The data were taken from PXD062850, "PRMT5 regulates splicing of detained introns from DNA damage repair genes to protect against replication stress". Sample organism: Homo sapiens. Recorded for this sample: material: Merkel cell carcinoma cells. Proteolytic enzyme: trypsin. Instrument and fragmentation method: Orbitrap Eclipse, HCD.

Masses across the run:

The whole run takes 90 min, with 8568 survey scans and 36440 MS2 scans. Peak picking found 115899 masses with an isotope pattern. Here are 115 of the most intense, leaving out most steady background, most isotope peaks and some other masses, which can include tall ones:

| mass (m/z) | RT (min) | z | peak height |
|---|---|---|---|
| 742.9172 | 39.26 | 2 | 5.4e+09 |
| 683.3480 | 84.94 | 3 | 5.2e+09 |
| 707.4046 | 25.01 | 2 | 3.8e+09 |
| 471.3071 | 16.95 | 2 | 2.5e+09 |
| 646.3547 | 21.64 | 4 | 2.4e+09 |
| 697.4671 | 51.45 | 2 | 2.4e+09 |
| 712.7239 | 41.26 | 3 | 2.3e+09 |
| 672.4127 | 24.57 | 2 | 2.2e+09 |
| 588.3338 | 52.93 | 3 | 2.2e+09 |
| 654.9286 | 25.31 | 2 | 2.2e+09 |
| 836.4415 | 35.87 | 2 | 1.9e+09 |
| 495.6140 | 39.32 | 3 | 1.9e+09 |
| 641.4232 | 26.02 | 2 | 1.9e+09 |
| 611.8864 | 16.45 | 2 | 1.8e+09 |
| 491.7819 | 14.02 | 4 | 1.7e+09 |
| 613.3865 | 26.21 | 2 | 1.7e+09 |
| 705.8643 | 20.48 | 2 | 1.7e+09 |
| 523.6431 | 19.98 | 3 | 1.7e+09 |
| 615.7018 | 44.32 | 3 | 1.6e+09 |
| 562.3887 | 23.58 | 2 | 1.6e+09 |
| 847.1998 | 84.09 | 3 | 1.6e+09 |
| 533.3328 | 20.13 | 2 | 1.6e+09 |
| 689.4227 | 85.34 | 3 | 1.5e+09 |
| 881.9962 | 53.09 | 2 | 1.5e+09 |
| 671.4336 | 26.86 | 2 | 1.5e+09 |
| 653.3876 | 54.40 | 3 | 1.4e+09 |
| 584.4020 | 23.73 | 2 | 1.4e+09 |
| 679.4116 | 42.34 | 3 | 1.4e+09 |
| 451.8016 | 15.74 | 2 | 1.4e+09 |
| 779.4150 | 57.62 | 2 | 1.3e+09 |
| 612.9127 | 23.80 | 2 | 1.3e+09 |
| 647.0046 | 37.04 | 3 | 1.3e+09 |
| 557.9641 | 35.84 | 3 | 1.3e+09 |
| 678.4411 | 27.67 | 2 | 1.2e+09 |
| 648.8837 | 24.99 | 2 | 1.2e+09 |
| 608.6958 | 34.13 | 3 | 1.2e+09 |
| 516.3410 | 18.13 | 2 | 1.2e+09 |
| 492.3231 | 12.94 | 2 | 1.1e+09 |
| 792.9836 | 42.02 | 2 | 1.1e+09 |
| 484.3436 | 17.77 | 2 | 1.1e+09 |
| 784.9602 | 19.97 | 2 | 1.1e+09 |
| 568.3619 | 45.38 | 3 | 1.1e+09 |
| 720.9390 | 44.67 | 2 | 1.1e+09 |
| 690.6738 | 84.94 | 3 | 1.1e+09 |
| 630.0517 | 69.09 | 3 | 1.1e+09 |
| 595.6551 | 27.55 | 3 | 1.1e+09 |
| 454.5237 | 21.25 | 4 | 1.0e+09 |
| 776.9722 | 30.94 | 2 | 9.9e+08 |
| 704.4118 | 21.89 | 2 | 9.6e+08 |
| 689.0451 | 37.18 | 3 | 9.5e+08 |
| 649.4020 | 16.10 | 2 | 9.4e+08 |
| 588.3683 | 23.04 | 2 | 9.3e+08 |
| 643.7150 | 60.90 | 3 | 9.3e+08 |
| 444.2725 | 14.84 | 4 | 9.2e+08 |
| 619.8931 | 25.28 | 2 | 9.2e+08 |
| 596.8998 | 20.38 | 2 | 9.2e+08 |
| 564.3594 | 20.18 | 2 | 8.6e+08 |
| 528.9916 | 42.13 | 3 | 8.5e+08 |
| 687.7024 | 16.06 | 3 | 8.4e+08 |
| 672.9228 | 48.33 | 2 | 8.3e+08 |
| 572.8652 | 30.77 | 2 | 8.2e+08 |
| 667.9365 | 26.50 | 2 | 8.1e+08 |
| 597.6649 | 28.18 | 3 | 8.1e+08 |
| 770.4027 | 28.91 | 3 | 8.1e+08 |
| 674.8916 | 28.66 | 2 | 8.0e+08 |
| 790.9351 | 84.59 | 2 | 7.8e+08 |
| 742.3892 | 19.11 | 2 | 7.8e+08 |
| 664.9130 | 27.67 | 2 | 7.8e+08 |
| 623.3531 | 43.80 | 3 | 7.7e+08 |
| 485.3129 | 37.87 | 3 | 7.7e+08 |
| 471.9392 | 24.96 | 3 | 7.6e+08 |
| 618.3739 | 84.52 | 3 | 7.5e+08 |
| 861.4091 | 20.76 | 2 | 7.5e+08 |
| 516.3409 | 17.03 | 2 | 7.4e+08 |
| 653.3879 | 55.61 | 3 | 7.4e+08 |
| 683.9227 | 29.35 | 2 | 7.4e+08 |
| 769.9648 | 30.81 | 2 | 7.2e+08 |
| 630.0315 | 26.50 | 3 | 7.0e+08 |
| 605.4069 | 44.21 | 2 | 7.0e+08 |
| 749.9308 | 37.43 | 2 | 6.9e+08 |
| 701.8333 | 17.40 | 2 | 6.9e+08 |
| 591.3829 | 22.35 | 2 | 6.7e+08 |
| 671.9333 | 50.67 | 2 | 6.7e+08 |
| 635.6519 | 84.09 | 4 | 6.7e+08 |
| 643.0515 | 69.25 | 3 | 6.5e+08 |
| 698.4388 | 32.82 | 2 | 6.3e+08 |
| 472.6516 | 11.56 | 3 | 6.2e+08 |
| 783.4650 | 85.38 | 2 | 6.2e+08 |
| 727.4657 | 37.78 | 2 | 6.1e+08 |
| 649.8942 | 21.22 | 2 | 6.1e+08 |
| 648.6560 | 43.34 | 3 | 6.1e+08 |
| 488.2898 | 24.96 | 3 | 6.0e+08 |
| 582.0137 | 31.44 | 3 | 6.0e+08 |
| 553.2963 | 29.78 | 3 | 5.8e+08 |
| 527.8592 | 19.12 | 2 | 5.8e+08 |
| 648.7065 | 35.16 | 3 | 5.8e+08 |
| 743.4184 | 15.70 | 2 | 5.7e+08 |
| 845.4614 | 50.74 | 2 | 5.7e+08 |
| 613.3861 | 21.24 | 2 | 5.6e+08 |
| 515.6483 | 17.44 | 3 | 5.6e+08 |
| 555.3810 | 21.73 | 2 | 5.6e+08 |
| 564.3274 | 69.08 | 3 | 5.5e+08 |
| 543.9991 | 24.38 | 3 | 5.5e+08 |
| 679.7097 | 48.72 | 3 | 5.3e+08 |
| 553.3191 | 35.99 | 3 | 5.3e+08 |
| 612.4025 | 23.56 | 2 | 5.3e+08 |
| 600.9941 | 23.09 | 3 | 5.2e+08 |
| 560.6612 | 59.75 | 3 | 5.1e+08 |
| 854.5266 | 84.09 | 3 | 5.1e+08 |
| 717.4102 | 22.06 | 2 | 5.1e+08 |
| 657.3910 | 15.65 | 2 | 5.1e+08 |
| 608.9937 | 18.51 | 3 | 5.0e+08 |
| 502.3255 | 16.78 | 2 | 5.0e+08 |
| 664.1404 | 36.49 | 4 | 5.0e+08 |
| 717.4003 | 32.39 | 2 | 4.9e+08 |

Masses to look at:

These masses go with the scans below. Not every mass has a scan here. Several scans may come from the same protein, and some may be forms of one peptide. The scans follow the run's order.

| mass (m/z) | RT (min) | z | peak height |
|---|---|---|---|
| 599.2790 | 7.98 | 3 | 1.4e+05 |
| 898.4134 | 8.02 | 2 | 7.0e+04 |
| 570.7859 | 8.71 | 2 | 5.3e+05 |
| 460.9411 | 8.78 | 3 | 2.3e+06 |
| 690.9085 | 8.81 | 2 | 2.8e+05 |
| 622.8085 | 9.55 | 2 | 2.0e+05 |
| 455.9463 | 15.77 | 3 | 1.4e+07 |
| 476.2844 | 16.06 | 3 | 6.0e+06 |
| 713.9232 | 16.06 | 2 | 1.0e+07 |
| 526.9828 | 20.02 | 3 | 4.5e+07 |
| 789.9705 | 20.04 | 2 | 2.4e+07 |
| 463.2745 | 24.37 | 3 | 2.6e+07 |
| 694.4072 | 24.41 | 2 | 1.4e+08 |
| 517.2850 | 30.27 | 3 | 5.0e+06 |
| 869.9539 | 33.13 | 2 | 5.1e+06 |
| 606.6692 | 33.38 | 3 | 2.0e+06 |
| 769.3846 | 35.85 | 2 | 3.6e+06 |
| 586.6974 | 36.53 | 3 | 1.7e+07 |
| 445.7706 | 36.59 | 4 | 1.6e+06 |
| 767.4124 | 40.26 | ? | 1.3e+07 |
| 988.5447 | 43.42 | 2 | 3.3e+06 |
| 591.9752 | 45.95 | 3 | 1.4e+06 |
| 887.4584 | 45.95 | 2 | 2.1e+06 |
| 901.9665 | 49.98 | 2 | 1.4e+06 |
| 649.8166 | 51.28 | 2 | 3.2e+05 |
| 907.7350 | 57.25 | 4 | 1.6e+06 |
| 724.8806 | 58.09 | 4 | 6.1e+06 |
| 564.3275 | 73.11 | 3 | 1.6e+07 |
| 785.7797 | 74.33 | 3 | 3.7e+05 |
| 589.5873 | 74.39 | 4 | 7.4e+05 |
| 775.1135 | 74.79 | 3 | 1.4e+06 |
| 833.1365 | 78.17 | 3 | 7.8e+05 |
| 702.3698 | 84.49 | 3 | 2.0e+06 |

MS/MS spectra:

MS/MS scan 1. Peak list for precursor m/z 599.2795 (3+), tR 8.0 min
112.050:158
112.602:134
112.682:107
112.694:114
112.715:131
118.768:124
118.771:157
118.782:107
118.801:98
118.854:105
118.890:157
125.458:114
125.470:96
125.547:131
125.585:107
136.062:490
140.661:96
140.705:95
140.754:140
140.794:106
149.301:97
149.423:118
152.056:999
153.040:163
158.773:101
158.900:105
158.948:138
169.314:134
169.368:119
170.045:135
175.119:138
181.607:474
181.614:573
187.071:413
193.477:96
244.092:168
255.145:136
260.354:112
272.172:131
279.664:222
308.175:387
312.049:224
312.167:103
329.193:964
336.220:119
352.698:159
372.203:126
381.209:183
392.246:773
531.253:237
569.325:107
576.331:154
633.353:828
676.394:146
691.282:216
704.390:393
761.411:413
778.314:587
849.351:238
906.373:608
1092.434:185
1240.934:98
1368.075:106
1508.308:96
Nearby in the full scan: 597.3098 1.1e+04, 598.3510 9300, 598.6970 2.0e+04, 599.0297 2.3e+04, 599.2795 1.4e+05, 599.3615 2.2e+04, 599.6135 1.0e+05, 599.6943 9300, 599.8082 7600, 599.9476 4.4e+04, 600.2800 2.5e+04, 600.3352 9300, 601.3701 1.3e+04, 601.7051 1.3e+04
Suggested sequence: (tmtpro)-SPSGAGEGASC(cam)SDGPR
Confidence: 0.99
Alternative assignments: -
Protein: G protein-regulated inducer of neurite outgrowth 1 (GPRIN1, Q7Z2K8)
Peak assignments: 175.119: y1, 272.172: y2, 329.193: y3, 531.253: y5, 691.282: y6, 778.314: y7, 849.351: y8, 906.373: y9, 1092.434: y11, 392.246: b1, 576.331: b3, 633.353: b4, 704.390: b5, 761.411: b6, 255.145: y2-NH3, 312.167: y3-NH3, 676.394: a5, 187.071: internal GE, 244.092: internal GEG

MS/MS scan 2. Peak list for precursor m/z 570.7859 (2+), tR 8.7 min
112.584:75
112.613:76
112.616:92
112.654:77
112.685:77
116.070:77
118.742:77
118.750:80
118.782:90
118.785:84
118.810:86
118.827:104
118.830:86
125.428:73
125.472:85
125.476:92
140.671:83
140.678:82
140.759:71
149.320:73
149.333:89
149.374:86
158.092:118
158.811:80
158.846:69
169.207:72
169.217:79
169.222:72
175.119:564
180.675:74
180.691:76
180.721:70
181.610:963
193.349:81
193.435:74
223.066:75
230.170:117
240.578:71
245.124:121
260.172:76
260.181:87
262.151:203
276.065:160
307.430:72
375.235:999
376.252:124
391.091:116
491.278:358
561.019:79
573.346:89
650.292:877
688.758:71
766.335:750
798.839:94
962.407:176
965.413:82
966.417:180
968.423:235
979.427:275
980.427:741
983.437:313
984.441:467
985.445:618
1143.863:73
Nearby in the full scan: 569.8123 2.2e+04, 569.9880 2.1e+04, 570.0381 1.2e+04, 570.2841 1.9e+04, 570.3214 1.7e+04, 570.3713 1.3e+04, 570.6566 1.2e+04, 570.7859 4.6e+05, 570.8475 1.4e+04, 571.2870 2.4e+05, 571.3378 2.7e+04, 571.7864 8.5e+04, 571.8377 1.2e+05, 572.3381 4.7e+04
Suggested sequence: (tmtpro)-ADC(cam)DISR
Confidence: 0.90
Alternative assignments: -
Protein: Myosin phosphatase Rho-interacting protein (MPRIP, Q6WCQ1)
Peak assignments: 175.119: y1, 262.151: y2, 375.235: y3, 650.292: y5, 376.252: b1, 491.278: b2, 766.335: b4, 158.092: y1-NH3, 245.124: y2-NH3, 391.091: internal DC(cam)D

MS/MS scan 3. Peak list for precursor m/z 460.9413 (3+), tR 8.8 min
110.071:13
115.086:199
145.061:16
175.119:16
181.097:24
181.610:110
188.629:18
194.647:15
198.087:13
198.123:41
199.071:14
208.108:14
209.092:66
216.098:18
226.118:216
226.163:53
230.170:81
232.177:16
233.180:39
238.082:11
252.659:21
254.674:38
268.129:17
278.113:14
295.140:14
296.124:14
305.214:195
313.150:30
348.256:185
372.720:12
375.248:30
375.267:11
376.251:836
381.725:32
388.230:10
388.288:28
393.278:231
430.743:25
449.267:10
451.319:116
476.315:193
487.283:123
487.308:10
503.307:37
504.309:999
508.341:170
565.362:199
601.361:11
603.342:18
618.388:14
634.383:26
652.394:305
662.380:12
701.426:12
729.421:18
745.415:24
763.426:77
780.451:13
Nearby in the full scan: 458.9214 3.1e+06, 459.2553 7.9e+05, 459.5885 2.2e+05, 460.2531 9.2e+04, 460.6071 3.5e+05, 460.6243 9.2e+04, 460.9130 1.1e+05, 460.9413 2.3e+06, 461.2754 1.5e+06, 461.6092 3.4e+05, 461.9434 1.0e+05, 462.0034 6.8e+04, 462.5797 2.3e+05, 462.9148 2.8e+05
Suggested sequence: (tmtpro)-AQPQSGGK(tmtpro)
Confidence: 0.99
Alternative assignments: -
Protein: G protein-regulated inducer of neurite outgrowth 1 (GPRIN1, Q7Z2K8)
Peak assignments: 451.319: y1, 226.163: y1²⁺, 508.341: y2, 254.674: y2²⁺, 565.362: y3, 652.394: y4, 780.451: y5, 376.251: b1, 504.309: b2, 601.361: b3, 729.421: b4, 634.383: y4-H2O, 763.426: y5-NH3, 381.725: y5-H2O²⁺, 430.743: y6-NH3²⁺, 487.283: b2-NH3, 348.256: a1, 476.315: a2, 701.426: a4, 145.061: internal SG, 198.087: internal QS-H2O, 198.123: internal QP-CO, 216.098: internal QS, 226.118: internal QP, 295.140: internal PQS-H2O, 313.150: internal PQS, 305.214: whole tag

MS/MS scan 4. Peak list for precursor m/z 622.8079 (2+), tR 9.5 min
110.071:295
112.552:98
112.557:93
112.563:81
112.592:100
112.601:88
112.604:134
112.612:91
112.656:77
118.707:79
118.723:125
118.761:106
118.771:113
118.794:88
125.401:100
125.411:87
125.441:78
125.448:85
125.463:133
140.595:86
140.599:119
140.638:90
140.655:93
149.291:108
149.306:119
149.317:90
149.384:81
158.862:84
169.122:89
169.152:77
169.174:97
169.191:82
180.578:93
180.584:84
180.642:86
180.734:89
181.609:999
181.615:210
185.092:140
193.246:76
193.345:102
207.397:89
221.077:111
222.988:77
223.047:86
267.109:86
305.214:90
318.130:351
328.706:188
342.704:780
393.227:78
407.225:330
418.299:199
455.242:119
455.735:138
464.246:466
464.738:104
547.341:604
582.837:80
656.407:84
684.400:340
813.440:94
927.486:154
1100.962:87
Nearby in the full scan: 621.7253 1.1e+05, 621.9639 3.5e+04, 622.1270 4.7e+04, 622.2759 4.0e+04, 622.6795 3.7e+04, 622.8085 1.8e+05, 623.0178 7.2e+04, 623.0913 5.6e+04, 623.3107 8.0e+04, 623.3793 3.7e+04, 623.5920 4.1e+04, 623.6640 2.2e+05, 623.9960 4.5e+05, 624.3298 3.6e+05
Suggested sequence: (tmtpro)-LEHENPSD
Confidence: 0.98
Alternative assignments: -
Protein: Presequence protease, mitochondrial (PITRM1, Q5JRX3)
Peak assignments: 221.077: y2, 318.130: y3, 418.299: b1, 547.341: b2, 684.400: b3, 813.440: b4, 407.225: b4²⁺, 927.486: b5, 464.246: b5²⁺, 455.242: b5-H2O²⁺, 455.735: b5-NH3²⁺, 656.407: a3, 110.071: immonium H, 305.214: whole tag

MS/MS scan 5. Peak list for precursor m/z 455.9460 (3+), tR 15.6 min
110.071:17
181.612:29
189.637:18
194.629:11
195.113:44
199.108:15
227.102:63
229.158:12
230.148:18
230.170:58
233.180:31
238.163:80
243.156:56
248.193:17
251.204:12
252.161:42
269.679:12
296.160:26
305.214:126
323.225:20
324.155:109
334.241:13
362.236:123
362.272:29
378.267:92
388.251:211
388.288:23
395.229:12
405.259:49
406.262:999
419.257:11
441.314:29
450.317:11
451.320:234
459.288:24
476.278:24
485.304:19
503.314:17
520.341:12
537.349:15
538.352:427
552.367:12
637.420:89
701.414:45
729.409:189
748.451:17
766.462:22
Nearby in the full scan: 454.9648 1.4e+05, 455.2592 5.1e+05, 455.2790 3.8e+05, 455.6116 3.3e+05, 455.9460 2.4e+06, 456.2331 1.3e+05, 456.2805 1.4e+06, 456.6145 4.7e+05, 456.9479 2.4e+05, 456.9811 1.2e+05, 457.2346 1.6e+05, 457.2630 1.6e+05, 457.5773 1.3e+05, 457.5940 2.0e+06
Suggested sequence: (tmtpro)-TPPEVSK(tmtpro)
Confidence: 0.99
Alternative assignments: -
Protein: Splicing factor 3B subunit 3 (SF3B3, Q15393)
Peak assignments: 451.320: y1, 538.352: y2, 269.679: y2²⁺, 637.420: y3, 766.462: y4, 406.262: b1, 503.314: b2, 729.409: b4, 520.341: y2-H2O, 748.451: y4-H2O, 485.304: b2-H2O, 378.267: a1, 701.414: a4, 195.113: internal PP, 199.108: internal PE-CO, 227.102: internal PE, 324.155: internal PPE, 305.214: whole tag

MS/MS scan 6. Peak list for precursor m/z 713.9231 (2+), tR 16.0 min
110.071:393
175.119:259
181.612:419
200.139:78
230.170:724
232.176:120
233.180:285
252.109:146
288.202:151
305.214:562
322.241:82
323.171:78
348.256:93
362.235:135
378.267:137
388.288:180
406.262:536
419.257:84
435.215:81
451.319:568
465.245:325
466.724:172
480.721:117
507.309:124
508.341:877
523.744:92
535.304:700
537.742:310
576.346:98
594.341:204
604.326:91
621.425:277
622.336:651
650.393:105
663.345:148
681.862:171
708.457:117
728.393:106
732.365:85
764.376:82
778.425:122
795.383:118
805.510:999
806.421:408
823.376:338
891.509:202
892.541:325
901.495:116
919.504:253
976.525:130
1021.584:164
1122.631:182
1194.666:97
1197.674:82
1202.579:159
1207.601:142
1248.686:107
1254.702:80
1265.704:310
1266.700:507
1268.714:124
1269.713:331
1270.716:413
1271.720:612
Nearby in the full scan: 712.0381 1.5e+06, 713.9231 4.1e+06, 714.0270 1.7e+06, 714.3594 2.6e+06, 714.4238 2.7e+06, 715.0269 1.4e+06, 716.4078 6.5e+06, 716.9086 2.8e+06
Suggested sequence: (tmtpro)-TESPSLGK(tmtpro)
Confidence: 0.99
Alternative assignments: -
Protein: G protein-regulated inducer of neurite outgrowth 1 (GPRIN1, Q7Z2K8)
Peak assignments: 451.319: y1, 508.341: y2, 621.425: y3, 708.457: y4, 805.510: y5, 892.541: y6, 1021.584: y7, 406.262: b1, 535.304: b2, 622.336: b3, 806.421: b5, 919.504: b6, 976.525: b7, 604.326: b3-H2O, 901.495: b6-H2O, 378.267: a1, 507.309: a2, 594.341: a3, 778.425: a5, 891.509: a6, 305.214: whole tag

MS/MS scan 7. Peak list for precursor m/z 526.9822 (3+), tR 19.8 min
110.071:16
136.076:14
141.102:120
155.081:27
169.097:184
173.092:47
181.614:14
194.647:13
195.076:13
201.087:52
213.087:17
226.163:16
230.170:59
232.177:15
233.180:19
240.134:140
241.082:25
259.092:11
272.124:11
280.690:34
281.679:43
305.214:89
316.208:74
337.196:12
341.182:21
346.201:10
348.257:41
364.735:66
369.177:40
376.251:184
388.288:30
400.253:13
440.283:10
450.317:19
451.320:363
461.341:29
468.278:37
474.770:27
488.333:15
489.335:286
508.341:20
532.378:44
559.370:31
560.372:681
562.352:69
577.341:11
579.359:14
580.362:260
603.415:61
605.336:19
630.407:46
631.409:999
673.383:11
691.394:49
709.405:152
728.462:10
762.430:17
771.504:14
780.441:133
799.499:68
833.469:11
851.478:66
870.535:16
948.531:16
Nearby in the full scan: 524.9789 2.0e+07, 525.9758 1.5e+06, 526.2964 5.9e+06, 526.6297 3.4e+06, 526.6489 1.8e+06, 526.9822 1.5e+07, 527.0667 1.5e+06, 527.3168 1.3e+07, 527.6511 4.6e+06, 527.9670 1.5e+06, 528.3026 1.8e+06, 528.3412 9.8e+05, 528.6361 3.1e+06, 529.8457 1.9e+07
Suggested sequence: (tmtpro)-ALAAPAAEEK(tmtpro)
Confidence: 0.99
Alternative assignments: -
Protein: Large neutral amino acids transporter small subunit 1 (SLC7A5, Q01650)
Peak assignments: 451.320: y1, 226.163: y1²⁺, 580.362: y2, 709.405: y3, 780.441: y4, 851.478: y5, 948.531: y6, 474.770: y6²⁺, 376.251: b1, 489.335: b2, 560.372: b3, 631.409: b4, 728.462: b5, 799.499: b6, 870.535: b7, 562.352: y2-H2O, 281.679: y2-H2O²⁺, 691.394: y3-H2O, 346.201: y3-H2O²⁺, 762.430: y4-H2O, 833.469: y5-H2O, 348.257: a1, 461.341: a2, 532.378: a3, 603.415: a4, 771.504: a6, 141.102: internal AP-CO, 169.097: internal AP, 173.092: internal AE-CO, 201.087: internal AE, 240.134: internal AAP, 241.082: internal EE-H2O, 259.092: internal EE, 272.124: internal AAE, 369.177: internal PAAE, 305.214: whole tag

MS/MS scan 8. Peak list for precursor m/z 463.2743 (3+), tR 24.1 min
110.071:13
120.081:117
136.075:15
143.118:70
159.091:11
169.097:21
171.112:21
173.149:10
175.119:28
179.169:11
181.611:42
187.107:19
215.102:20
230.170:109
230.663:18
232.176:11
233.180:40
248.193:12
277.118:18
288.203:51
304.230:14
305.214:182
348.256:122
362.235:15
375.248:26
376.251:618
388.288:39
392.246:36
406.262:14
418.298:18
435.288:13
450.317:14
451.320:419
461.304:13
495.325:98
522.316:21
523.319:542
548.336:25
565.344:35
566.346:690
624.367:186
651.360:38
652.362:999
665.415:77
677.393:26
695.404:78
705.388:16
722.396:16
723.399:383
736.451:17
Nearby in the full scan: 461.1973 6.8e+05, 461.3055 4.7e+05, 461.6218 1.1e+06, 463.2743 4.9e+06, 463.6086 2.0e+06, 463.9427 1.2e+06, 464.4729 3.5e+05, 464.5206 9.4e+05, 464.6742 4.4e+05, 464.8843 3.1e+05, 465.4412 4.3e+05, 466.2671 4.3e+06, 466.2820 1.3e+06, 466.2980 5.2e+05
Suggested sequence: (tmtpro)-AFEAVDK(tmtpro)
Confidence: 0.99
Alternative assignments: -
Protein: DnaJ homolog subfamily C member 8 (DNAJC8, O75937)
Peak assignments: 451.320: y1, 566.346: y2, 665.415: y3, 736.451: y4, 376.251: b1, 523.319: b2, 652.362: b3, 723.399: b4, 548.336: y2-H2O, 705.388: b4-H2O, 348.256: a1, 495.325: a2, 624.367: a3, 695.404: a4, 143.118: internal AV-CO, 171.112: internal AV, 187.107: internal VD-CO, 215.102: internal VD, 277.118: internal FE, 120.081: immonium F, 305.214: whole tag

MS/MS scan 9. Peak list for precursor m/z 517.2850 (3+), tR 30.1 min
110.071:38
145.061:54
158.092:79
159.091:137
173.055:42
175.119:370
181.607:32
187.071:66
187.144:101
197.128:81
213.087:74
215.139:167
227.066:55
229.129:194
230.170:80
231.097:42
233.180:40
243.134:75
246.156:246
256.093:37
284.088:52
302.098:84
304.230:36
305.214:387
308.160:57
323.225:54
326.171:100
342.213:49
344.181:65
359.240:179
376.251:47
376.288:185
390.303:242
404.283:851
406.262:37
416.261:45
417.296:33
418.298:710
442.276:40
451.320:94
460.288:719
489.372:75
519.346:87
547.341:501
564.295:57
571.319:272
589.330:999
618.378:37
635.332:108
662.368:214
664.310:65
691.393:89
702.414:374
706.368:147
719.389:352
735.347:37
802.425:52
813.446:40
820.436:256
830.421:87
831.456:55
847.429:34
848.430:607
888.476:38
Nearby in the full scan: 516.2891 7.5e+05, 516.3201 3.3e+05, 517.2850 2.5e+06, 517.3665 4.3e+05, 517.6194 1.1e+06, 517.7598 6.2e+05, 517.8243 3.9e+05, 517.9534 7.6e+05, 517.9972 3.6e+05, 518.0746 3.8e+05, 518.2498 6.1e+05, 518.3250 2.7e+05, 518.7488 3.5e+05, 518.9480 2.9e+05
Suggested sequence: (tmtpro)-LEN(deam)GEIETIAR
Confidence: 0.99
Alternative assignments: -
Protein: Adipocyte plasma membrane-associated protein (APMAP, Q9HDC9)
Peak assignments: 175.119: y1, 246.156: y2, 359.240: y3, 460.288: y4, 589.330: y5, 702.414: y6, 831.456: y7, 888.476: y8, 418.298: b1, 547.341: b2, 662.368: b3, 719.389: b4, 848.430: b5, 158.092: y1-NH3, 229.129: y2-NH3, 342.213: y3-NH3, 442.276: y4-H2O, 571.319: y5-H2O, 813.446: y7-H2O, 830.421: b5-H2O, 390.303: a1, 519.346: a2, 691.393: a4, 820.436: a5, 145.061: internal N(deam)G-CO, 173.055: internal N(deam)G, 187.071: internal GE, 187.144: internal TI-CO, 197.128: internal TI-H2O, 213.087: internal ET-H2O, 215.139: internal TI, 231.097: internal ET, 243.134: internal EI, 284.088: internal EN(deam)G-H2O, 302.098: internal EN(deam)G, 326.171: internal IET-H2O, 344.181: internal IET, 305.214: whole tag

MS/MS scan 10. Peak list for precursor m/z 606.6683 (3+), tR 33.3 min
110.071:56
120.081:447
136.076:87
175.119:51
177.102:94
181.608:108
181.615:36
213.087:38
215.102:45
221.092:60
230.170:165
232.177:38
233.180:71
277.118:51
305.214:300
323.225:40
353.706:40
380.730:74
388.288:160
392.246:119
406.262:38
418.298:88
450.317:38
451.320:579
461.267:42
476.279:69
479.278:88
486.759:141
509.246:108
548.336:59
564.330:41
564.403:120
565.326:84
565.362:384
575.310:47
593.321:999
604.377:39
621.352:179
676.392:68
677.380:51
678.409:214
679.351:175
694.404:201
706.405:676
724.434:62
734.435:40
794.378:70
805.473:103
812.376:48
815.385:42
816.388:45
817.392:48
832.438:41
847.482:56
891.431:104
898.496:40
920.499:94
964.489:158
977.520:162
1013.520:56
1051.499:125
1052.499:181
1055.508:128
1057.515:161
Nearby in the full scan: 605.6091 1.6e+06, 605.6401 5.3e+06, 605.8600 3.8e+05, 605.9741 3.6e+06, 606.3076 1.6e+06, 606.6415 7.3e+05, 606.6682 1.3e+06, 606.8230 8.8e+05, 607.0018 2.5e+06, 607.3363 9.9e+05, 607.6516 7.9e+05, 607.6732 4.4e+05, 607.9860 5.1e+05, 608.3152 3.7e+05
Suggested sequence: (tmtpro)-SSNLVDGFENK(tmtpro)
Confidence: 0.99
Alternative assignments: -
Protein: Protein FAM200C (FAM200C, Q8IZ13)
Peak assignments: 451.320: y1, 565.362: y2, 694.404: y3, 898.496: y5, 1013.520: y6, 392.246: b1, 479.278: b2, 593.321: b3, 706.405: b4, 805.473: b5, 920.499: b6, 977.520: b7, 548.336: y2-NH3, 676.392: y3-H2O, 677.380: y3-NH3, 461.267: b2-H2O, 575.310: b3-H2O, 565.326: a3, 678.409: a4, 215.102: internal VD, 277.118: internal FE, 120.081: immonium F, 305.214: whole tag

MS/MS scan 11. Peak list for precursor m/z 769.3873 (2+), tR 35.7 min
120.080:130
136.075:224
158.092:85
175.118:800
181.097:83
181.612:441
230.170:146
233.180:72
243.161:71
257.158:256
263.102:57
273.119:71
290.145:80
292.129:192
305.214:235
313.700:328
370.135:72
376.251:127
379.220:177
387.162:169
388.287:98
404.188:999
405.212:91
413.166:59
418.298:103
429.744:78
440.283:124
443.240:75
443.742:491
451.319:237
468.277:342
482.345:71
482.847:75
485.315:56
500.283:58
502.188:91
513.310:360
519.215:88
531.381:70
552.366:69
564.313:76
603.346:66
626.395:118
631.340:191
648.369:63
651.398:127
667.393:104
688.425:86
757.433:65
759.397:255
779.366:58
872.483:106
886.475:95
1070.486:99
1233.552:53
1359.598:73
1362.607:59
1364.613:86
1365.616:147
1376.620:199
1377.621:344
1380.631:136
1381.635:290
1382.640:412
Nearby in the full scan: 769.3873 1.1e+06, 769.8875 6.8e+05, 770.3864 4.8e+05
Suggested sequence: (tmtpro)-YYQLFDNDR
Confidence: 0.99
Alternative assignments: -
Protein: Nuclear transport factor 2 (NUTF2, P61970)
Peak assignments: 175.118: y1, 290.145: y2, 404.188: y3, 519.215: y4, 779.366: y6, 1070.486: y8, 468.277: b1, 631.340: b2, 759.397: b3, 872.483: b4, 158.092: y1-NH3, 273.119: y2-NH3, 387.162: y3-NH3, 502.188: y4-NH3, 440.283: a1, 603.346: a2, 405.212: internal YQL, 120.080: immonium F, 136.075: immonium Y, 305.214: whole tag

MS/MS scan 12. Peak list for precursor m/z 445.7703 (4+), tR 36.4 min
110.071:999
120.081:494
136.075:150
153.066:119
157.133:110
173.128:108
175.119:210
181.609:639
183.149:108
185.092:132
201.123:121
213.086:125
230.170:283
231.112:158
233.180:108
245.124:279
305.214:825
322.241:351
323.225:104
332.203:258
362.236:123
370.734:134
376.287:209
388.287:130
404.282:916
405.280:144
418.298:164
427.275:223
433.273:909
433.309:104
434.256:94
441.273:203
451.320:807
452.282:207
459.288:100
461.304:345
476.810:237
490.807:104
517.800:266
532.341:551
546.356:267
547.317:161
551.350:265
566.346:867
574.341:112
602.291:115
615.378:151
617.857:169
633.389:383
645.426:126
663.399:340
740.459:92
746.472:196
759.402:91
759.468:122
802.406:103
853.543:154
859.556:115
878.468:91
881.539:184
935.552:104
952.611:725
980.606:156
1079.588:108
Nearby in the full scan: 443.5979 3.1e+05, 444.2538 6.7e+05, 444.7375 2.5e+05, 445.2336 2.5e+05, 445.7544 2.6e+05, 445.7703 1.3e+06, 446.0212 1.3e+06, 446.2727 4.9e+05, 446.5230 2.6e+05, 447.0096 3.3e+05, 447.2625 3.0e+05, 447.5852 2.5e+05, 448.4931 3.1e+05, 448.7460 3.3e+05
Suggested sequence: unidentified

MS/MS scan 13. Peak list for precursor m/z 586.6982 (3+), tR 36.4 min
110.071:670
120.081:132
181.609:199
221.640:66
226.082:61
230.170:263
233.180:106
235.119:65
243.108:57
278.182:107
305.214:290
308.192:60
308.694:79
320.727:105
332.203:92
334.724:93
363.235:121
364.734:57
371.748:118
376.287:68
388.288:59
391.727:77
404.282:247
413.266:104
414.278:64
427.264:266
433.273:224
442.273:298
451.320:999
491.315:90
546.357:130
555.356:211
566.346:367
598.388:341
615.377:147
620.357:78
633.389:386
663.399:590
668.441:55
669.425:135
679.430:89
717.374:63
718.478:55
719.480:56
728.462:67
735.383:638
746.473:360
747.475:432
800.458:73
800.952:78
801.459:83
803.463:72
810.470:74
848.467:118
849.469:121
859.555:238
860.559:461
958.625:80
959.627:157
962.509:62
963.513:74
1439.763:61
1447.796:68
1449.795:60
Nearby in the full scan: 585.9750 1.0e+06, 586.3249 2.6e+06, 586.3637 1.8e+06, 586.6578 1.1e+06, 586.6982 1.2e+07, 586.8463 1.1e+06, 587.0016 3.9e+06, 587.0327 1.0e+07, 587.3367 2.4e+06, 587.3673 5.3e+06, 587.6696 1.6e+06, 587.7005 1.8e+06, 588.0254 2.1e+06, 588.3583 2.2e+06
Suggested sequence: (tmtpro)-QLSILVHPDK(tmtpro)
Confidence: 0.99
Alternative assignments: -
Protein: DnaJ homolog subfamily C member 8 (DNAJC8, O75937)
Peak assignments: 451.320: y1, 566.346: y2, 663.399: y3, 332.203: y3²⁺, 800.458: y4, 433.273: b1, 546.357: b2, 633.389: b3, 746.473: b4, 859.555: b5, 958.625: b6, 391.727: y4-H2O²⁺, 615.377: b3-H2O, 728.462: b4-H2O, 718.478: a4, 110.071: immonium H, 305.214: whole tag

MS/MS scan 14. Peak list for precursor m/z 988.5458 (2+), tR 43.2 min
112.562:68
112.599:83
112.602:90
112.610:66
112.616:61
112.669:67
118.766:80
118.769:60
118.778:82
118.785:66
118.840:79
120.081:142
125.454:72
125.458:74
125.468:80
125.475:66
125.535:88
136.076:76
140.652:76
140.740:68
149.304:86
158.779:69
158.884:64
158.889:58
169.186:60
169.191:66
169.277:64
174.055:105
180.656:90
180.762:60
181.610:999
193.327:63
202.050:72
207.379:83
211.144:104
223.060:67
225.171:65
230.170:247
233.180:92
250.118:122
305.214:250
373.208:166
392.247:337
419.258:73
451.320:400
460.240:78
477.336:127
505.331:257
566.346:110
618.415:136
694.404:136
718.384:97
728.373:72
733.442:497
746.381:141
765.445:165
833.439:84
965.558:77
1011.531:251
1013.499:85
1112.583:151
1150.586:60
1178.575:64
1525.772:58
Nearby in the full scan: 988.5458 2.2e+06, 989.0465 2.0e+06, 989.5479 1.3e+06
Suggested sequence: (tmtpro)-SLLDYDTVAGADK(tmtpro)
Confidence: 0.99
Alternative assignments: -
Protein: Splicing factor 3B subunit 3 (SF3B3, Q15393)
Peak assignments: 451.320: y1, 566.346: y2, 694.404: y4, 765.445: y5, 965.558: y7, 392.247: b1, 505.331: b2, 618.415: b3, 733.442: b4, 1011.531: b6, 1112.583: b7, 1525.772: b12, 477.336: a2, 136.076: immonium Y, 305.214: whole tag

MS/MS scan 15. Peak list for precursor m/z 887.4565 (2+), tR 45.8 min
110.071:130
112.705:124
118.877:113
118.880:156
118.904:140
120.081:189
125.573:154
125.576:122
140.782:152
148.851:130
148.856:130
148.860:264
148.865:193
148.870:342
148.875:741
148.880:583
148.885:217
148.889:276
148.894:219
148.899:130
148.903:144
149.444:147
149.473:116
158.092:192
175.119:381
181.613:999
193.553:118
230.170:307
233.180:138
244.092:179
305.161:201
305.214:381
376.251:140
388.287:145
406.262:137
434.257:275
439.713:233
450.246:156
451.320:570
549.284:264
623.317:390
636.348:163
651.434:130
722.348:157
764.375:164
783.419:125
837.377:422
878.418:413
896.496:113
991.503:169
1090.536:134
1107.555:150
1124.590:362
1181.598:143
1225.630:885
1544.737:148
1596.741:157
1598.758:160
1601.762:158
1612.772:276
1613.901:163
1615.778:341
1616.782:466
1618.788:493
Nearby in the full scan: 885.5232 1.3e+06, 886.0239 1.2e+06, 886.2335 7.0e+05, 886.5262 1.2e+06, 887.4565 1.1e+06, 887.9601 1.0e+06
Suggested sequence: (tmtpro)-EDTNNLFSVQFR
Confidence: 0.99
Alternative assignments: -
Protein: Presequence protease, mitochondrial (PITRM1, Q5JRX3)
Peak assignments: 175.119: y1, 450.246: y3, 636.348: y5, 783.419: y6, 896.496: y7, 1124.590: y9, 1225.630: y10, 434.257: b1, 549.284: b2, 764.375: b4, 878.418: b5, 991.503: b6, 158.092: y1-NH3, 305.161: y2-NH3, 1107.555: y9-NH3, 406.262: a1, 120.081: immonium F, 305.214: whole tag

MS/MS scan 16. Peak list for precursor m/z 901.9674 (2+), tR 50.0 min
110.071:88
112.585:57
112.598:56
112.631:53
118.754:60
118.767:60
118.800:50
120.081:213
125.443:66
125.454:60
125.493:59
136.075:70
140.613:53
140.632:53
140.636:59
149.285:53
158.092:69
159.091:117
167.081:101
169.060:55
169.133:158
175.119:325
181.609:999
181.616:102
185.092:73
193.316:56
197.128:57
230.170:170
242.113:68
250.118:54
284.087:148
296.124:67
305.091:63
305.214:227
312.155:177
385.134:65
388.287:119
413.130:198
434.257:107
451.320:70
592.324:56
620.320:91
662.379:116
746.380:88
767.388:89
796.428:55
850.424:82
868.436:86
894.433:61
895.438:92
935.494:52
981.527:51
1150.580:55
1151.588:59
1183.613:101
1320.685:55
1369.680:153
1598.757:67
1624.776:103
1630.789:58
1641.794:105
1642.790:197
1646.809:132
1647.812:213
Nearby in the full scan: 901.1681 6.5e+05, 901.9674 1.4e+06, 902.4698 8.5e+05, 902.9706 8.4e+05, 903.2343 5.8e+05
Suggested sequence: (tmtpro)-EGEFTLSAMTSGIR
Confidence: 0.90
Alternative assignments: -
Protein: Myosin phosphatase Rho-interacting protein (MPRIP, Q6WCQ1)
Peak assignments: 175.119: y1, 935.494: y9, 1183.613: y11, 1369.680: y13, 434.257: b1, 620.320: b3, 767.388: b4, 868.436: b5, 981.527: b6, 158.092: y1-NH3, 850.424: b5-H2O, 592.324: a3, 120.081: immonium F, 305.214: whole tag

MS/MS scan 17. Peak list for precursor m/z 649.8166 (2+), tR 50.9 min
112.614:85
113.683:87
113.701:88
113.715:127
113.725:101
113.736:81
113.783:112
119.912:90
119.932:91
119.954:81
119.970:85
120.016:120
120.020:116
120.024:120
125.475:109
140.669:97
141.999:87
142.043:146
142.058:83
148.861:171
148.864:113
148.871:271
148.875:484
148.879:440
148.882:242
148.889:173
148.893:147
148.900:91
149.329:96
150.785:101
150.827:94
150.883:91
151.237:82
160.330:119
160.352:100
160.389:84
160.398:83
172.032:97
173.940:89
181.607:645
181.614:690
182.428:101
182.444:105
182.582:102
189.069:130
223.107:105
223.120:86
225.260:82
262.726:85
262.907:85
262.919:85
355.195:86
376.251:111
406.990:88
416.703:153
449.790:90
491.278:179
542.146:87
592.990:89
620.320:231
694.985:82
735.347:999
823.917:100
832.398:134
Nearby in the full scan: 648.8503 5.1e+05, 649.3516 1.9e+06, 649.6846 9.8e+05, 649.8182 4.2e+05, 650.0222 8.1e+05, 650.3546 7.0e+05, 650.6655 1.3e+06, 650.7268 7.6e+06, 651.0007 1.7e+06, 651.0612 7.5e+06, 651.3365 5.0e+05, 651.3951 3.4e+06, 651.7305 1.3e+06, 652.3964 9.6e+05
Suggested sequence: (tmtpro)-ADEDPIMGF
Confidence: 0.99
Alternative assignments: -
Protein: Nuclear transport factor 2 (NUTF2, P61970)
Peak assignments: 223.107: y2, 376.251: b1, 491.278: b2, 620.320: b3, 735.347: b4, 832.398: b5

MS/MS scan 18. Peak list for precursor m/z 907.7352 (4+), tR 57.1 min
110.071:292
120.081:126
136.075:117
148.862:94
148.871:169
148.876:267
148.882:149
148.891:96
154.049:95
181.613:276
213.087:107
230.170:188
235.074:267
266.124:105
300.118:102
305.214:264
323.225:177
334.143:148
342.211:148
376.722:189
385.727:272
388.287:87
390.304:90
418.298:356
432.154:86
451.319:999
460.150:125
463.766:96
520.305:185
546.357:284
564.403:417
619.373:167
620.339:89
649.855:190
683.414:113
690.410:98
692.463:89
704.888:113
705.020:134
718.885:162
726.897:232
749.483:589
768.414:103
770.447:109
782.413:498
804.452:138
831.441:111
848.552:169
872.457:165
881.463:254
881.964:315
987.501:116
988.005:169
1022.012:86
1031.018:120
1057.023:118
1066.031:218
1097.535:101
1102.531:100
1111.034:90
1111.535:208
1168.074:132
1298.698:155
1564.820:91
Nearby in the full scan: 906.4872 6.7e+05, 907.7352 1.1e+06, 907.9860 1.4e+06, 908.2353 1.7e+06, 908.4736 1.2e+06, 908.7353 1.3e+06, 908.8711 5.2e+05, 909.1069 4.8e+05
Suggested sequence: (tmtpro)-IQHSITAQDHQPTPDSC(cam)IISM(ox)VVGQLK(tmtpro)
Confidence: 0.99
Alternative assignments: -
Protein: Nuclear transport factor 2 (NUTF2, P61970)
Peak assignments: 451.319: y1, 564.403: y2, 692.463: y3, 749.483: y4, 848.552: y5, 418.298: b1, 546.357: b2, 683.414: b3, 342.211: b3²⁺, 770.447: b4, 385.727: b4²⁺, 1298.698: b9, 649.855: b9²⁺, 782.413: b11²⁺, 881.463: b13²⁺, 987.501: b15²⁺, 1031.018: b16²⁺, 1111.034: b17²⁺, 376.722: b4-H2O²⁺, 872.457: b13-H2O²⁺, 1022.012: b16-H2O²⁺, 1102.531: b17-NH3²⁺, 390.304: a1, 213.087: internal PD, 235.074: internal SM(ox), 266.124: internal QH, 300.118: internal PDS, 334.143: internal SM(ox)V, 460.150: internal PDSC(cam), 110.071: immonium H, 305.214: whole tag, 881.964: b13²⁺ M+1, 988.005: b15²⁺ M+1, 1111.535: b17²⁺ M+1

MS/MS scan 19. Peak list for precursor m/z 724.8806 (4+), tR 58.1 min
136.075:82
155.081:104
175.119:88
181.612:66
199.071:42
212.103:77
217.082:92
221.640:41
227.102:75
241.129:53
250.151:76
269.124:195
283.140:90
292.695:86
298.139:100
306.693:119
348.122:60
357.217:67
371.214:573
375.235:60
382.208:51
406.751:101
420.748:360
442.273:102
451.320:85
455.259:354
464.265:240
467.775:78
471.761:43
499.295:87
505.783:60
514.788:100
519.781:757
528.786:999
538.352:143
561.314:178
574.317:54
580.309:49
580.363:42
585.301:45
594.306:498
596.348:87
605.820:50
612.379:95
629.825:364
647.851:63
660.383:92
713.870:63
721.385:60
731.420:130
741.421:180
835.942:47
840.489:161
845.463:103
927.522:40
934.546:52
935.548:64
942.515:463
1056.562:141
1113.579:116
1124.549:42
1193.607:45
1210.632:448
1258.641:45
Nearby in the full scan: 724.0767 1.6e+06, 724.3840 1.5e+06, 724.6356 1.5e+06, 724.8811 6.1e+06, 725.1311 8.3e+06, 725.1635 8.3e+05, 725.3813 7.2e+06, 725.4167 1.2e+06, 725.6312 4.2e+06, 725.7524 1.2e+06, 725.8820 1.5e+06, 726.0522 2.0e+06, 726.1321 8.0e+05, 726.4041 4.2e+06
Suggested sequence: (tmtpro)-HGLEVSEMAVSELPGNPNAVWTVR
Confidence: 0.98
Alternative assignments: -
Protein: Splicing factor 3B subunit 3 (SF3B3, Q15393)
Peak assignments: 175.119: y1, 375.235: y3, 561.314: y4, 660.383: y5, 731.420: y6, 845.463: y7, 942.515: y8, 471.761: y8²⁺, 1113.579: y10, 1210.632: y11, 605.820: y11²⁺, 442.273: b1, 221.640: b1²⁺, 499.295: b2, 250.151: b2²⁺, 612.379: b3, 306.693: b3²⁺, 741.421: b4, 371.214: b4²⁺, 840.489: b5, 420.748: b5²⁺, 927.522: b6, 464.265: b6²⁺, 1056.562: b7, 528.786: b7²⁺, 594.306: b8²⁺, 1258.641: b9, 629.825: b9²⁺, 1193.607: y11-NH3, 455.259: b6-H2O²⁺, 519.781: b7-H2O²⁺, 585.301: b8-H2O²⁺, 713.870: b11-H2O²⁺, 155.081: internal PG, 199.071: internal SE-H2O, 212.103: internal NP, 217.082: internal SE, 269.124: internal PGN, 283.140: internal PNA, 348.122: internal SEM, 382.208: internal LPGN

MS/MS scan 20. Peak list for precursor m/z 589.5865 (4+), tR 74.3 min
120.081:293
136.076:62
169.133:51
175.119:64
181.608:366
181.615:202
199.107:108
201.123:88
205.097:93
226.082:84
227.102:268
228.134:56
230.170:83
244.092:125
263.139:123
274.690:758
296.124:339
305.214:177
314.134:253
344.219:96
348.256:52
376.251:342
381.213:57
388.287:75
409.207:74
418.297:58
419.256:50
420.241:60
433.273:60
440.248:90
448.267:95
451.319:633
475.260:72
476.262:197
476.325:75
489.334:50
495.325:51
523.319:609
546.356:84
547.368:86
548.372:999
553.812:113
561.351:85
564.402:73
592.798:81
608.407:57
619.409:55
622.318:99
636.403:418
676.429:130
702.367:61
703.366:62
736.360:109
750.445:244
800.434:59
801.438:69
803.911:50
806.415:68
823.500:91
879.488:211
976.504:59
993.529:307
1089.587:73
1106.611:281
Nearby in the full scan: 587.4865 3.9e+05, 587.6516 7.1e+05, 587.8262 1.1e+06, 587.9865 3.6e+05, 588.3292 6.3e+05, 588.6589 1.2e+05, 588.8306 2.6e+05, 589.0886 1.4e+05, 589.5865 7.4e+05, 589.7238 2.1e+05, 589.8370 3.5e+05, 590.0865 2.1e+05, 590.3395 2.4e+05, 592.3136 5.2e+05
Suggested sequence: (tmtpro)-AFLNENLPESIFGAPK(tmtpro)
Confidence: 0.99
Alternative assignments: -
Protein: Splicing factor 3B subunit 3 (SF3B3, Q15393)
Peak assignments: 451.319: y1, 548.372: y2, 274.690: y2²⁺, 619.409: y3, 676.429: y4, 823.500: y5, 376.251: b1, 523.319: b2, 636.403: b3, 750.445: b4, 879.488: b5, 993.529: b6, 1106.611: b7, 976.504: b6-NH3, 1089.587: b7-NH3, 348.256: a1, 495.325: a2, 608.407: a3, 199.107: internal PE-CO, 201.123: internal SI, 205.097: internal FG, 226.082: internal NE-H2O, 227.102: internal PE, 228.134: internal LN, 244.092: internal NE, 296.124: internal PES-H2O, 314.134: internal PES, 120.081: immonium F, 305.214: whole tag

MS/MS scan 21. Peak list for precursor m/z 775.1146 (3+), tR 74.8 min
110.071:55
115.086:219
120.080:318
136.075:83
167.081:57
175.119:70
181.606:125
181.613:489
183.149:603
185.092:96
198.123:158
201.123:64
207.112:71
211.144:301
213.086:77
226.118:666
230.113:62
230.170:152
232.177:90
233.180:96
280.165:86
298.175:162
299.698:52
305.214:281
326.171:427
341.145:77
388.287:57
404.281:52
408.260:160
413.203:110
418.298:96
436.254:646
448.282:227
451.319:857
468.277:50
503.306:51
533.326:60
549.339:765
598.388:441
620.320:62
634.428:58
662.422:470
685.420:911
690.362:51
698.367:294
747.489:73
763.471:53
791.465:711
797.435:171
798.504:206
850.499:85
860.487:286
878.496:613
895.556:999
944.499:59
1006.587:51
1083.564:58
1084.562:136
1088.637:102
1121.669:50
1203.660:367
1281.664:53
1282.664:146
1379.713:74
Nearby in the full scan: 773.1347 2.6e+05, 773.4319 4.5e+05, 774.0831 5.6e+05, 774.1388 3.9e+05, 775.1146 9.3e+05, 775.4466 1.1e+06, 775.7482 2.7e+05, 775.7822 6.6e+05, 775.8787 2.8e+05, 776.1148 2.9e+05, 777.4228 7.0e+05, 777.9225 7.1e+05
Suggested sequence: (tmtpro)-MLLESPIDPQPLSFK(tmtpro)
Confidence: 0.99
Alternative assignments: -
Protein: Adipocyte plasma membrane-associated protein (APMAP, Q9HDC9)
Peak assignments: 451.319: y1, 598.388: y2, 299.698: y2²⁺, 685.420: y3, 798.504: y4, 895.556: y5, 448.282: y5²⁺, 436.254: b1, 549.339: b2, 662.422: b3, 791.465: b4, 878.496: b5, 1088.637: b7, 1203.660: b8, 1006.587: y6-NH3, 503.306: y6-H2O²⁺, 860.487: b5-H2O, 408.260: a1, 634.428: a3, 763.471: a4, 850.499: a5, 167.081: internal SP-H2O, 183.149: internal PI-CO, 185.092: internal SP, 198.123: internal PQ-CO, 201.123: internal LS, 211.144: internal PI, 213.086: internal DP, 226.118: internal PQ, 280.165: internal SPI-H2O, 298.175: internal SPI, 326.171: internal PID, 341.145: internal DPQ, 413.203: internal SPID, 120.080: immonium F, 305.214: whole tag

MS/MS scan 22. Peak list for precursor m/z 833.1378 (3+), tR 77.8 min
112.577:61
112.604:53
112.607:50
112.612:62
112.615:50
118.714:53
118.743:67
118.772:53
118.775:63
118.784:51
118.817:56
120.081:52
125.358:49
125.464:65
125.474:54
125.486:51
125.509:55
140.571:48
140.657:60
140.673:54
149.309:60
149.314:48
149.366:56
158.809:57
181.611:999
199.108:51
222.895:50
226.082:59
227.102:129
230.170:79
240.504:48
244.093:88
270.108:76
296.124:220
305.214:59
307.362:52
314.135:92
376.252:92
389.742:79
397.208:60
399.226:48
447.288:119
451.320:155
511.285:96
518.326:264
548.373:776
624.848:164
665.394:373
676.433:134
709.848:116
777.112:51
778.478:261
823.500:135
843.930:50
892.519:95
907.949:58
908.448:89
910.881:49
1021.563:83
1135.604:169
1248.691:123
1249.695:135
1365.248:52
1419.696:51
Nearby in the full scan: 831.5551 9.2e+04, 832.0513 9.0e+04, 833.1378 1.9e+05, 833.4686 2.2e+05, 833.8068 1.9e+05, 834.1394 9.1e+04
Compared with scan 20, this peptide measures about 142.07 Da heavier. Recurring here: scan 20's b1, y1, y2, y4 and y5. Shifted by that mass: that scan's b2 to 665.394 (b4 here), b3 to 778.478 (b5 here), b4 to 892.519 (b6 here), b5 to 1021.563 (b7 here), b6 to 1135.604 (b8 here).
Suggested sequence: (tmtpro)-AAAFLNENLPESIFGAPK(tmtpro)
Confidence: 0.99
Alternative assignments: -
Protein: Splicing factor 3B subunit 3 (SF3B3, Q15393)
Peak assignments: 451.320: y1, 548.373: y2, 676.433: y4, 823.500: y5, 376.252: b1, 447.288: b2, 518.326: b3, 665.394: b4, 778.478: b5, 892.519: b6, 1021.563: b7, 1135.604: b8, 1248.691: b9, 199.108: internal PE-CO, 226.082: internal NE-H2O, 227.102: internal PE, 244.093: internal NE, 296.124: internal PES-H2O, 314.135: internal PES, 120.081: immonium F, 305.214: whole tag, 1249.695: b9 M+1

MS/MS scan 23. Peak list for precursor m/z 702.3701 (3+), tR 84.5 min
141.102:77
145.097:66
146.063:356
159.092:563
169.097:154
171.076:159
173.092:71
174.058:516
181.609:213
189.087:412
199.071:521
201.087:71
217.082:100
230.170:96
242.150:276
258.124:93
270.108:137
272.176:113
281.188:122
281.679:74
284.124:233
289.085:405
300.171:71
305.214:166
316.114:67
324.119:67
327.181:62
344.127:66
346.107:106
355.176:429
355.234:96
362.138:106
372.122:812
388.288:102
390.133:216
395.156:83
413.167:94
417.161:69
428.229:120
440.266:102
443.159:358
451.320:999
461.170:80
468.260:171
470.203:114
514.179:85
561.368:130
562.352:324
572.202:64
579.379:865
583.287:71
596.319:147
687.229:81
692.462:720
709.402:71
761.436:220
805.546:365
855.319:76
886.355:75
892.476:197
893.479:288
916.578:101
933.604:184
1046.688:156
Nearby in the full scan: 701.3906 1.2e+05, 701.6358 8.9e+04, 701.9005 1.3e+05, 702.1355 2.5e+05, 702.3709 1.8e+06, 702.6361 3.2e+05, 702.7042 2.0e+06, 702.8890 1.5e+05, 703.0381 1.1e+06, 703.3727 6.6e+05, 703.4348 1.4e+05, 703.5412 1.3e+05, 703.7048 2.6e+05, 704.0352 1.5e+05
Suggested sequence: (ac)-MDTAEDPAWLQLLQK(tmtpro)
Confidence: 0.99
Alternative assignments: -
Protein: G protein-regulated inducer of neurite outgrowth 1 (GPRIN1, Q7Z2K8)
Peak assignments: 451.320: y1, 579.379: y2, 692.462: y3, 805.546: y4, 933.604: y5, 1046.688: y6, 174.058: b1, 289.085: b2, 390.133: b3, 461.170: b4, 561.368: y2-H2O, 562.352: y2-NH3, 281.679: y2-NH3²⁺, 916.578: y5-NH3, 372.122: b3-H2O, 443.159: b4-H2O, 572.202: b5-H2O, 687.229: b6-H2O, 855.319: b8-H2O, 146.063: a1, 362.138: a3, 141.102: internal PA-CO, 145.097: internal TA-CO, 169.097: internal PA, 173.092: internal TA, 189.087: internal DT-CO, 199.071: internal DT-H2O, 201.087: internal AE, 217.082: internal DT, 242.150: internal LQ, 258.124: internal AW, 272.176: internal WL-CO, 284.124: internal DPA, 300.171: internal WL, 316.114: internal AED, 355.176: internal PAW, 355.234: internal LQL, 413.167: internal AEDP, 417.161: internal DTAE, 428.229: internal WLQ, 468.260: internal PAWL, 470.203: internal DPAW, 596.319: internal PAWLQ, 709.402: internal PAWLQL, 159.092: immonium W, 305.214: whole tag

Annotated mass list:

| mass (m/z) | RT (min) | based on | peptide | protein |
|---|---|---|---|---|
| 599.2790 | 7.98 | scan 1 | (tmtpro)-SPSGAGEGASC(cam)SDGPR | GPRIN1 |
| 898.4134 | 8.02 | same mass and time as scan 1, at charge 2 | (tmtpro)-SPSGAGEGASC(cam)SDGPR | GPRIN1 |
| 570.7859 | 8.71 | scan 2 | (tmtpro)-ADC(cam)DISR | MPRIP |
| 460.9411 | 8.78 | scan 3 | (tmtpro)-AQPQSGGK(tmtpro) | GPRIN1 |
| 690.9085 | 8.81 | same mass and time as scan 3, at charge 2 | (tmtpro)-AQPQSGGK(tmtpro) | GPRIN1 |
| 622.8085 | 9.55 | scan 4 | (tmtpro)-LEHENPSD | PITRM1 |
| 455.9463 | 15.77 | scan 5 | (tmtpro)-TPPEVSK(tmtpro) | SF3B3 |
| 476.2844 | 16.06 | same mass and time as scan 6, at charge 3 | (tmtpro)-TESPSLGK(tmtpro) | GPRIN1 |
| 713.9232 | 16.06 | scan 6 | (tmtpro)-TESPSLGK(tmtpro) | GPRIN1 |
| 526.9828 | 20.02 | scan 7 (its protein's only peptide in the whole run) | (tmtpro)-ALAAPAAEEK(tmtpro) | SLC7A5 (rests on one peptide) |
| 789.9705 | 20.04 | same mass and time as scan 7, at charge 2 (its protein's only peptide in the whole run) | (tmtpro)-ALAAPAAEEK(tmtpro) | SLC7A5 (rests on one peptide) |
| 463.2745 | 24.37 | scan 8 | (tmtpro)-AFEAVDK(tmtpro) | DNAJC8 |
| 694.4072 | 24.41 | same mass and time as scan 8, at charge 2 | (tmtpro)-AFEAVDK(tmtpro) | DNAJC8 |
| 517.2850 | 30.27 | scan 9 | (tmtpro)-LEN(deam)GEIETIAR | APMAP |
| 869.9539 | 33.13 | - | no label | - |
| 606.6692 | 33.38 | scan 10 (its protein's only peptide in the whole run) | (tmtpro)-SSNLVDGFENK(tmtpro) | FAM200C (rests on one peptide) |
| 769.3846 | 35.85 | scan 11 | (tmtpro)-YYQLFDNDR | NUTF2 |
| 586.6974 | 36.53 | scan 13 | (tmtpro)-QLSILVHPDK(tmtpro) | DNAJC8 |
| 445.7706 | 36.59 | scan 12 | no label | - |
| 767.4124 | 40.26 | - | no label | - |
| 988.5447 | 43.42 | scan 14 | (tmtpro)-SLLDYDTVAGADK(tmtpro) | SF3B3 |
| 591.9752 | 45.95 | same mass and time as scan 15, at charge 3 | (tmtpro)-EDTNNLFSVQFR | PITRM1 |
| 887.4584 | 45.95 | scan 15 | (tmtpro)-EDTNNLFSVQFR | PITRM1 |
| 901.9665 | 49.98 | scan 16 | (tmtpro)-EGEFTLSAMTSGIR | MPRIP |
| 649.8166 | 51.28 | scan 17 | (tmtpro)-ADEDPIMGF | NUTF2 |
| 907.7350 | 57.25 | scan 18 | (tmtpro)-IQHSITAQDHQPTPDSC(cam)IISM(ox)VVGQLK(tmtpro) | NUTF2 |
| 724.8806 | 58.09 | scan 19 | (tmtpro)-HGLEVSEMAVSELPGNPNAVWTVR | SF3B3 |
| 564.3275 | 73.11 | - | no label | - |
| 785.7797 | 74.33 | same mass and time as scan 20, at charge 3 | (tmtpro)-AFLNENLPESIFGAPK(tmtpro) | SF3B3 |
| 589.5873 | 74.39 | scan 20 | (tmtpro)-AFLNENLPESIFGAPK(tmtpro) | SF3B3 |
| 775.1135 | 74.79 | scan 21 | (tmtpro)-MLLESPIDPQPLSFK(tmtpro) | APMAP |
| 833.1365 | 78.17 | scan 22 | (tmtpro)-AAAFLNENLPESIFGAPK(tmtpro) | SF3B3 |
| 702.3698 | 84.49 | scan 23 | (ac)-MDTAEDPAWLQLLQK(tmtpro) | GPRIN1 |

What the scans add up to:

- Scans 1, 3, 6 and 23: 4 peptides of G protein-regulated inducer of neurite outgrowth 1 (GPRIN1, Q7Z2K8). These scans cover residues 1-15, 73-88, 630-637 and 702-709 of its 1008 residues.
- Scans 2 and 16: 2 peptides of Myosin phosphatase Rho-interacting protein (MPRIP, Q6WCQ1). These scans cover residues 458-471 and 955-961 of its 1025 residues.
- Scans 4 and 15: 2 peptides of Presequence protease, mitochondrial (PITRM1, Q5JRX3). These scans cover residues 82-93 and 184-191 of its 1037 residues.
- Scans 5, 14, 19, 20 and 22: 5 peptides of Splicing factor 3B subunit 3 (SF3B3, Q15393). These scans cover residues 440-463, 839-856, 1037-1049 and 1200-1206 of its 1217 residues.
- Scans 8 and 13: 2 peptides of DnaJ homolog subfamily C member 8 (DNAJC8, O75937). These scans cover residues 79-88 and 99-105 of its 253 residues.
- Scans 9 and 21: 2 peptides of Adipocyte plasma membrane-associated protein (APMAP, Q9HDC9). These scans cover residues 59-73 and 124-134 of its 416 residues.
- Scans 11, 17 and 18: 3 peptides of Nuclear transport factor 2 (NUTF2, P61970). These scans cover residues 18-26 and 64-99 of its 127 residues.